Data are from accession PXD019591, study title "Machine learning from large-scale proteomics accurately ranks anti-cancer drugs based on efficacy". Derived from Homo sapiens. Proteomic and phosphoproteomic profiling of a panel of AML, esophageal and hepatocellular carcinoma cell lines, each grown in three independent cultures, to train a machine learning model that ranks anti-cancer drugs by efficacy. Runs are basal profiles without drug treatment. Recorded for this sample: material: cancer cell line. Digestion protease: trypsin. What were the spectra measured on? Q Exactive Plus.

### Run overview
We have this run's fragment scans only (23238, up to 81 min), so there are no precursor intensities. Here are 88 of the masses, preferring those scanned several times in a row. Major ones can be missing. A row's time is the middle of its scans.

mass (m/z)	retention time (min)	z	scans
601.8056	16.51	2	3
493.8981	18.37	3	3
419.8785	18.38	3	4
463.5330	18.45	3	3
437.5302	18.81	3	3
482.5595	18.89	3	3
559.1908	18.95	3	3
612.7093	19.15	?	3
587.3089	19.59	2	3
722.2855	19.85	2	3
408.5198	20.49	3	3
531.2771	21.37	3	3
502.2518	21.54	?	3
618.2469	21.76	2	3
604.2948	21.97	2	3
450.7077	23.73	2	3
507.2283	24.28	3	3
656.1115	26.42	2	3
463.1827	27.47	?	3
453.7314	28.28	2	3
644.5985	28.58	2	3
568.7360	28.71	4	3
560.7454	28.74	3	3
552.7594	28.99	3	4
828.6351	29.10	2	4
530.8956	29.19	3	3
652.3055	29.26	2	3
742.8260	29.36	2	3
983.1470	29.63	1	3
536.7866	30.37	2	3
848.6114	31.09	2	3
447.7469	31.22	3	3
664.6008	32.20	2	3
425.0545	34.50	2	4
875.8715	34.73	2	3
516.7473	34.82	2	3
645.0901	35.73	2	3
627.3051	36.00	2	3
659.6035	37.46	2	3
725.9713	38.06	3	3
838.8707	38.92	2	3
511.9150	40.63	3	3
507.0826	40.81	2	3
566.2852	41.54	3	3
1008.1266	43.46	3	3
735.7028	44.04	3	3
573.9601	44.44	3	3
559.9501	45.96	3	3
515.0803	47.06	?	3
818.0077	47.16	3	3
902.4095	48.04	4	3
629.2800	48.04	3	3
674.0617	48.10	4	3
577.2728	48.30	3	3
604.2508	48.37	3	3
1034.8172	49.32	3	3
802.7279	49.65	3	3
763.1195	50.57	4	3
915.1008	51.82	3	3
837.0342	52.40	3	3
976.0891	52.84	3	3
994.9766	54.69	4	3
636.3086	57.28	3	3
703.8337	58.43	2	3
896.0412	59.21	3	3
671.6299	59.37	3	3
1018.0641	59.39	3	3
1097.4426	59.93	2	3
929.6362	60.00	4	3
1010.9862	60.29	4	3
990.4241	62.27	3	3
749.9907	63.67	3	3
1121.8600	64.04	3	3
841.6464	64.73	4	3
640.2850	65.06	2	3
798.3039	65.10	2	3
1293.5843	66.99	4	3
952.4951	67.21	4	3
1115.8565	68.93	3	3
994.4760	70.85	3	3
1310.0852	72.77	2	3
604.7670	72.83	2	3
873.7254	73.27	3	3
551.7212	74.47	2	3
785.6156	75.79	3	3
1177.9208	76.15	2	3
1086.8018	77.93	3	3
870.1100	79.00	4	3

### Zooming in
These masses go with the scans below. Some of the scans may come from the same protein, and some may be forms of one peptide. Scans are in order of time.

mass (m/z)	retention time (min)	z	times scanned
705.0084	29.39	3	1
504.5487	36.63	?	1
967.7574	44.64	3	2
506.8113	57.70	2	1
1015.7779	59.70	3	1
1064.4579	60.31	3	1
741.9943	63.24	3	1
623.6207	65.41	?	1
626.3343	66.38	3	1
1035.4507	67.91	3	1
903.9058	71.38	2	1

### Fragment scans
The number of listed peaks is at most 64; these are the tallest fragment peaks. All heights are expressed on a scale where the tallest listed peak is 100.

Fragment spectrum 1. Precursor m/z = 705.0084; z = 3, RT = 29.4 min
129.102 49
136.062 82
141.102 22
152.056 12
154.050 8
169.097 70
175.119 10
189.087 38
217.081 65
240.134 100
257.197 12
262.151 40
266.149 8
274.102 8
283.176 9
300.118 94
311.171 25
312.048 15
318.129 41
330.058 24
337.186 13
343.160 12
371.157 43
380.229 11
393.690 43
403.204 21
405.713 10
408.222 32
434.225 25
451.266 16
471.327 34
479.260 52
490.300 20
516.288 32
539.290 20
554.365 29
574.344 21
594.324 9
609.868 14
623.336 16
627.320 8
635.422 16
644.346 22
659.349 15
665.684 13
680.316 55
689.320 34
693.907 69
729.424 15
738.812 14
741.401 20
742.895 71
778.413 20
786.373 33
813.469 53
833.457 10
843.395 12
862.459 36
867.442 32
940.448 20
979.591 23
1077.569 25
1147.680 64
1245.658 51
Fragment annotation:
y1 +R: 175.119
y2 +S: 262.151
y10: 1077.569
y10++: 539.290
y14++: 786.373
b2 +TS: 189.087
b8-H3PO4++: 405.713
Candidate sequences: {"TSKQPAQS[Phospho]QNLSPLSGFSR": 0.30, "TSKQPAQSQNLS[Phospho]PLSGFSR": 0.10, "APAYIREC[Carbamidomethyl]ARLHY[Phospho]LGSR": 0.05}
Source protein: Cingulin (CGN, Q9P2M7), if the peptide is right

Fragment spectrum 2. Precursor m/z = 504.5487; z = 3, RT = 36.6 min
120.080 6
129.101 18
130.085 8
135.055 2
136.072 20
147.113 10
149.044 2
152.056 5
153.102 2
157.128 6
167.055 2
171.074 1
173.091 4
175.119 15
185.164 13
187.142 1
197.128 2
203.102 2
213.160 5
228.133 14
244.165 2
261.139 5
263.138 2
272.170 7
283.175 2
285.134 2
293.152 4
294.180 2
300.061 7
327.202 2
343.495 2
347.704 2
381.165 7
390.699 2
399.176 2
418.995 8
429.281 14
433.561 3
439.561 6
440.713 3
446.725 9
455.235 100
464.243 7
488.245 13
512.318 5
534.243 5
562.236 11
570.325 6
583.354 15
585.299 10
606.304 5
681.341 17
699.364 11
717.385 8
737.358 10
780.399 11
Fragment annotation:
y1 +R: 175.119
y4 +PSE: 488.245
y5 +P: 585.299
y5++: 293.152
b2 +HF: 285.134
b3 +N: 399.176
b4 +Y: 562.236
b3-H2O: 381.165
a4: 534.243
immonium F: 120.080
Candidate sequences: {"HFNYPST[Phospho]PPSER": 0.55, "HFNYPS[Phospho]TPPSER": 0.45}
The doubt is over which residue is modified.
Source protein: Fanconi anemia group J protein (BRIP1, Q9BX63)

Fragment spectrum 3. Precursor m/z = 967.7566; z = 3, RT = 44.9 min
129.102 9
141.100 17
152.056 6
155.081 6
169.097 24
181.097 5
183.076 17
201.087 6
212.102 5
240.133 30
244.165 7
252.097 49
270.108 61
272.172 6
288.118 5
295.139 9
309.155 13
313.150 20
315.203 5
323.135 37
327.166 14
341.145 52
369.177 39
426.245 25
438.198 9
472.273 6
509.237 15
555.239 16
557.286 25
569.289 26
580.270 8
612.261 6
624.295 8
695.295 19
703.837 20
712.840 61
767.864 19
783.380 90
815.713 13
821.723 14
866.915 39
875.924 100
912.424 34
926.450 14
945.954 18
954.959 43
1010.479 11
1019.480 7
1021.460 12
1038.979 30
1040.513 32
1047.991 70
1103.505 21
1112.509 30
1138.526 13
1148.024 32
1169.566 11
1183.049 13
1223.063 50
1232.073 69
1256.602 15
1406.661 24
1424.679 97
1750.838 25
Fragment annotation:
y2 +PR: 272.172
y4 +PG: 426.245
y5 +M: 557.286
y7 +PE: 783.380
y8 +E: 912.424
y9 +K: 1040.513
y10 +E: 1169.566
y11 +S: 1256.602
y13 +PA: 1424.679
y13++: 712.840
y16 +PTQ: 1750.838
y16++: 875.924
y17++ +T: 926.450
y18++ +G: 954.959
y19++ +E: 1019.480
y20++ +G: 1047.991
y21++ +E: 1112.509
y22++ +A: 1148.024
y24++ +PA: 1232.073
b2 +[Acetyl]-SA: 201.087
y13-H2O: 1406.661
y13-H2O++: 703.837
y14-H2O++: 767.864
y16-H2O++: 866.915
y18-H2O++: 945.954
y19-H2O++: 1010.479
y20-H2O++: 1038.979
y21-H2O++: 1103.505
y24-H2O++: 1223.063
b2-H2O: 183.076
b3-H3PO4: 270.108
b4-H3PO4: 341.145
b5-H3PO4: 438.198
b6-H3PO4: 509.237
b7-H3PO4: 580.270
int PG: 155.081
int AP: 169.097
int APA: 240.133
int EGT: 288.118
int PTQ-H2O: 309.155
int PTQ: 327.166
int PAAE: 369.177
int PAAEGE: 555.239
Candidate sequences: {"[Acetyl]-SAS[Phospho]APAAEGEGTPTQPASEKEPEMPGPR": 0.85, "[Acetyl]-S[Phospho]ASAPAAEGEGTPTQPASEKEPEMPGPR": 0.10}
The doubt is over which residue is modified.
Source protein: Protein DEK (DEK, P35659)

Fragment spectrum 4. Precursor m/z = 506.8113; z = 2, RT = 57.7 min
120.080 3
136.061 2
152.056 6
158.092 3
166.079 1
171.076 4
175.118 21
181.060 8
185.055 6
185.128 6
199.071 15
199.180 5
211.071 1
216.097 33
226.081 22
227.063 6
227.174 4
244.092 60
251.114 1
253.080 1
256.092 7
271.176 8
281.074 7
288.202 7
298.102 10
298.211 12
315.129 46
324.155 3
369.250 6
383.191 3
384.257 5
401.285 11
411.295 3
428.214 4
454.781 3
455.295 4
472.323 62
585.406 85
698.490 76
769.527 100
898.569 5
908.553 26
Fragment annotation:
y1 +R: 175.118
y2 +L: 288.202
y3 +L: 401.285
y4 +A: 472.323
y5 +I: 585.406
y6 +L: 698.490
y7 +A: 769.527
y8 +E: 898.569
b2 +NE: 244.092
b3 +A: 315.129
b4 +L: 428.214
y1-NH3: 158.092
y2-NH3: 271.176
y3-NH3: 384.257
y4-NH3: 455.295
b2-H2O: 226.081
b2-NH3: 227.063
b3-NH3: 298.102
a2: 216.097
int AL: 185.128
int LI-CO: 199.180
int LI: 227.174
int ALI: 298.211
int ALIA: 369.250
int LIAL: 411.295
Candidate sequences: {"NEALIALLR": 0.99}
Source protein: Plastin-2 (LCP1, P13796)

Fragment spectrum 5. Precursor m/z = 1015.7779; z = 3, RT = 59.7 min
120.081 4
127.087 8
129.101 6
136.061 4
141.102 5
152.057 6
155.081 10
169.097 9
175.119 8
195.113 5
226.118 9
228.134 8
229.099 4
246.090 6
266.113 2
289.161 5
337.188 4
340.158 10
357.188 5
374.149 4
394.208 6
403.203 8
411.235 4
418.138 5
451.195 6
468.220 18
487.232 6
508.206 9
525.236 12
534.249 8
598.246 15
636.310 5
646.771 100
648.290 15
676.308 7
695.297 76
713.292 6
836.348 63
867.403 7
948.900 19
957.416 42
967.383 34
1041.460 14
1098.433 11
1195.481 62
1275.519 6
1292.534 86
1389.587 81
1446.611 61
Fragment annotation:
y1 +R: 175.119
y2 +N: 289.161
y3 +N: 403.203
y4 +M: 534.249
y5 +N: 648.290
y7 +GM: 836.348
y8 +M: 967.383
y9 +M: 1098.433
y10 +P: 1195.481
y10++: 598.246
y11 +P: 1292.534
y11++: 646.771
y12 +P: 1389.587
y12++: 695.297
y13 +G: 1446.611
y18++: 957.416
y20++ +PA: 1041.460
b5: 487.232
y11-NH3: 1275.519
y18-NH3++: 948.900
b8-NH3: 713.292
int GP-CO: 127.087
int PA-CO: 141.102
int GP: 155.081
int PA: 169.097
int PP: 195.113
int PAG: 226.118
int IN: 228.134
int PM: 229.099
int NM: 246.090
int PAPA: 337.188
int PAGN: 340.158
int PAPAG: 394.208
int NMGD: 418.138
int PAGNQ: 468.220
immonium F: 120.081
Candidate sequences: {"GAINMGDAFSPAPAGNQGPPPMMGMNMNNR": 0.99}
Source protein: Paraspeckle component 1 (PSPC1, Q8WXF1)

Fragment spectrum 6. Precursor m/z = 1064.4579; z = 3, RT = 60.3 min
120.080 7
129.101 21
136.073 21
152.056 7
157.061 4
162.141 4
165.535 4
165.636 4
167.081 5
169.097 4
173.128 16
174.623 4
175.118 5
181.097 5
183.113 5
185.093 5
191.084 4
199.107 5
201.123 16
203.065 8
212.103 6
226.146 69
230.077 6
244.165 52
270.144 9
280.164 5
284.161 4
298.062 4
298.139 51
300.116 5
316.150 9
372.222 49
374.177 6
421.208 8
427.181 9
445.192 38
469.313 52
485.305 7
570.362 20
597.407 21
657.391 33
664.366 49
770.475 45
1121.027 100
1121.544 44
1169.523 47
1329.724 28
Fragment annotation:
y2 +PK: 244.165
y4 +PK: 469.313
y5 +T: 570.362
y6 +S: 657.391
y7 +L: 770.475
y12: 1329.724
b2 +DS: 203.065
b3 +L: 316.150
b4 +E: 445.192
y1-H2O: 129.101
y21-H3PO4++: 1121.027
b3-H2O: 298.139
b4-H2O: 427.181
int PS-H2O: 167.081
int SL-CO: 173.128
int TP-H2O: 181.097
int SL-H2O: 183.113
int PS: 185.093
int TP: 199.107
int SL: 201.123
int NP: 212.103
int PSD: 300.116
Candidate sequences: {"DSLEMYNPSDS[Phospho]GPEMEETESILSTPKPK": 0.45, "DSLEMYNPS[Phospho]DSGPEMEETESILSTPKPK": 0.35, "DSLEMY[Phospho]NPSDSGPEMEETESILSTPKPK": 0.05}
The doubt is over which residue is modified.
Source protein: Phosphofurin acidic cluster sorting protein 1 (PACS1, Q6VY07)

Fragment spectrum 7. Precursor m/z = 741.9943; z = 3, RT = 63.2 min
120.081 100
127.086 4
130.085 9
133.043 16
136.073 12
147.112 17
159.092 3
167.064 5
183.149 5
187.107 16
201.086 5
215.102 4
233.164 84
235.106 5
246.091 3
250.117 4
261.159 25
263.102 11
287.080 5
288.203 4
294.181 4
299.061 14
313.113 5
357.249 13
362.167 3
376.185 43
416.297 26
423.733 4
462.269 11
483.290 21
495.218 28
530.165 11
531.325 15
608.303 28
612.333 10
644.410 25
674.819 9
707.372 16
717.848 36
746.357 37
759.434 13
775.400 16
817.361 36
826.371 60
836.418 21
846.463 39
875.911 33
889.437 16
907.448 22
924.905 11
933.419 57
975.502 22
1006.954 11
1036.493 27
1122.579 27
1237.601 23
Fragment annotation:
y1 +K: 147.112
y3 +RL: 416.297
y4 +D: 531.325
y5 +L: 644.410
y6 +D: 759.434
y7 +S: 846.463
y7++: 423.733
y8 +E: 975.502
y9 +F: 1122.579
y10 +D: 1237.601
y15++: 924.905
b2 +LF: 261.159
b3 +D: 376.185
y1-NH3: 130.085
y11-NH3++: 674.819
y12-H3PO4++: 717.848
y13-H3PO4++: 746.357
y14-H3PO4++: 826.371
y15-H3PO4++: 875.911
y16-H3PO4++: 933.419
y17-H3PO4++: 1006.954
a2: 233.164
int DV-CO: 187.107
int DV: 215.102
int FD-CO: 235.106
int FD: 263.102
immonium F: 120.081
immonium C(cam): 133.043
Candidate sequences: {"LFDVC[Carbamidomethyl]GS[Phospho]QDFESDLDRLK": 0.99}
Source protein: DNA repair protein RAD50 (RAD50, Q92878)

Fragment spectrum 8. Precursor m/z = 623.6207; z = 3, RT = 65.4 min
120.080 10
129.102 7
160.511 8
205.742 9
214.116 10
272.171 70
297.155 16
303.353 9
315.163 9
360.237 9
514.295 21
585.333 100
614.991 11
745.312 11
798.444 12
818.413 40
Fragment annotation:
y2 +PR: 272.171
y4 +LE: 514.295
y5 +A: 585.333
y8 +GGV: 798.444
b7-H3PO4: 745.312
Candidate sequences: {"S[Phospho]LSC[Carbamidomethyl]LSDLDGGVALEPR": 0.45, "SLS[Phospho]C[Carbamidomethyl]LSDLDGGVALEPR": 0.25, "SLSC[Carbamidomethyl]LS[Phospho]DLDGGVALEPR": 0.20}
The doubt is over which residue is modified.
Source protein: Protein phosphatase 1 regulatory subunit 3D (PPP1R3D, O95685)

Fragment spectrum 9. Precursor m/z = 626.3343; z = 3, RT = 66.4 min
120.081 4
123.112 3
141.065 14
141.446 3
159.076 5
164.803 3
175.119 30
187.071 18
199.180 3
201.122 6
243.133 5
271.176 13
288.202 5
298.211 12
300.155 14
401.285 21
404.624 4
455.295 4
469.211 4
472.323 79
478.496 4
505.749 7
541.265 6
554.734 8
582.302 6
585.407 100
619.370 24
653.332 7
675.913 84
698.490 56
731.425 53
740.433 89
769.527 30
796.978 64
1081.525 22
Relative to scan 4, the neutral mass is about 864.37 Da heavier. Recurring here: that scan's y1, y2, y3, y4, y5, y6 and y7.
Fragment annotation:
y1 +R: 175.119
y2 +L: 288.202
y3 +L: 401.285
y4 +A: 472.323
y5 +I: 585.407
y6 +L: 698.490
y7 +A: 769.527
b2 +AD: 187.071
b3 +I: 300.155
b9++: 554.734
y2-NH3: 271.176
y4-NH3: 455.295
y11-H3PO4++: 619.370
y12-H3PO4++: 675.913
y13-H3PO4++: 740.433
y14-H3PO4++: 796.978
b9-H3PO4++: 505.749
b10-H3PO4: 1081.525
b10-H3PO4++: 541.265
a2: 159.076
int IE: 243.133
int ALI: 298.211
Candidate sequences: {"ADIELS[Phospho]RNEALIALLR": 0.99}
Source protein: Plastin-2 (LCP1, P13796)

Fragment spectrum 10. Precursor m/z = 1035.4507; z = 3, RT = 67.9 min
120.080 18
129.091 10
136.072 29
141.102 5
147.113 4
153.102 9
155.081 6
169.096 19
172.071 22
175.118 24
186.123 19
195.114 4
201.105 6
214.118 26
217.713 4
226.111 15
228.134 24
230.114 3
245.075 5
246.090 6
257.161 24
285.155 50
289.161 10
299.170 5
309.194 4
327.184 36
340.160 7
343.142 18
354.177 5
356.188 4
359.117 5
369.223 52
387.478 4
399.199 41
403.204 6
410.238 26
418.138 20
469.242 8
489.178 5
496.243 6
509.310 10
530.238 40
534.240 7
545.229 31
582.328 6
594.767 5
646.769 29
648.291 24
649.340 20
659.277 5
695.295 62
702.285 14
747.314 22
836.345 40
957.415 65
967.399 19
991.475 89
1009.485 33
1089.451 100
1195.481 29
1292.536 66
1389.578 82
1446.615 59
Compared with scan 5, this peptide measures about 59.02 Da heavier. Shared peaks include that scan's y8, y10, y11, y11++, y12, y12++, y13 and y18++.
Fragment annotation:
y1 +R: 175.118
y2 +N: 289.161
y3 +N: 403.204
y4 +M: 534.240
y5 +N: 648.291
y7 +GM: 836.345
y8 +M: 967.399
y10 +PM: 1195.481
y11 +P: 1292.536
y11++: 646.769
y12 +P: 1389.578
y12++: 695.295
y13 +G: 1446.615
y18++: 957.415
b2 +[Carbamyl]-GA: 172.071
b3 +I: 285.155
b4 +N: 399.199
b5 +M: 530.238
b7 +GD: 702.285
a3: 257.161
int AP-CO: 141.102
int GP: 155.081
int AP: 169.096
int PP: 195.114
int IN: 228.134
int NM: 246.090
int AIN: 299.170
int PAGN: 340.160
int NMGD: 418.138
immonium F: 120.080
Candidate sequences: {"[Carbamyl]-GAINMGDAFSP[Oxidation]APAGNQGPPPMMGMNMNNR": 0.55, "[Carbamyl]-GAINM[Oxidation]GDAFSPAPAGNQGPPPMMGMNMNNR": 0.30}
The doubt is over which residue is modified.
Source protein: Paraspeckle component 1 (PSPC1, Q8WXF1)

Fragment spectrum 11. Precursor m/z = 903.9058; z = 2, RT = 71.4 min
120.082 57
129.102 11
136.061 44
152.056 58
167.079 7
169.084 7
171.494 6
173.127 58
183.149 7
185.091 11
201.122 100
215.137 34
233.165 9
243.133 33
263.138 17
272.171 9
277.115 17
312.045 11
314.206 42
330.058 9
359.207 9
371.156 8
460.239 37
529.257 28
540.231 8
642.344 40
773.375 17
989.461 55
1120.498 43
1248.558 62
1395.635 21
Fragment annotation:
y4: 460.239
b2 +SL: 201.122
b3 +L: 314.206
y1-H2O: 129.102
y5-H3PO4: 529.257
y6-H3PO4: 642.344
y7-H3PO4: 773.375
y9-H3PO4: 989.461
y10-H3PO4: 1120.498
y12-H3PO4: 1248.558
y13-H3PO4: 1395.635
a2: 173.127
int PS: 185.091
immonium F: 120.082
Candidate sequences: {"SLLFGAMSEMIS[Phospho]PSEK": 0.99}
Source protein: Treslin (TICRR, Q7Z2Z1)

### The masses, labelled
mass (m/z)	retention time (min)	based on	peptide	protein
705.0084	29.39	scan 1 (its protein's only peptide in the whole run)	TSKQPAQS[Phospho]QNLSPLSGFSR (only a guess)	CGN, if the peptide is right (rests on one peptide)
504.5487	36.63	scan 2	HFNYPST[Phospho]PPSER (site uncertain)	BRIP1
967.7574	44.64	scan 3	[Acetyl]-SAS[Phospho]APAAEGEGTPTQPASEKEPEMPGPR (site uncertain)	DEK
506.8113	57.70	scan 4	NEALIALLR	LCP1
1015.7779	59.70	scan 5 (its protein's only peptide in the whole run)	GAINMGDAFSPAPAGNQGPPPMMGMNMNNR	PSPC1 (rests on one peptide)
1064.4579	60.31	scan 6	DSLEMYNPSDS[Phospho]GPEMEETESILSTPKPK (site uncertain)	PACS1
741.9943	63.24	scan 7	LFDVC[Carbamidomethyl]GS[Phospho]QDFESDLDRLK	RAD50
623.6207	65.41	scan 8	S[Phospho]LSC[Carbamidomethyl]LSDLDGGVALEPR (site uncertain)	PPP1R3D
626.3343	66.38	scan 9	ADIELS[Phospho]RNEALIALLR	LCP1
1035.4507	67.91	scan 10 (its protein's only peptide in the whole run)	[Carbamyl]-GAINMGDAFSP[Oxidation]APAGNQGPPPMMGMNMNNR (site uncertain)	PSPC1 (rests on one peptide)
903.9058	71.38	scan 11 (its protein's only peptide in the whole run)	SLLFGAMSEMIS[Phospho]PSEK	TICRR (rests on one peptide)

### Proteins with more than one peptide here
- Scans 4 and 9: 2 peptides of Plastin-2 (LCP1, P13796). These scans cover residues 238-253 of its 627 residues.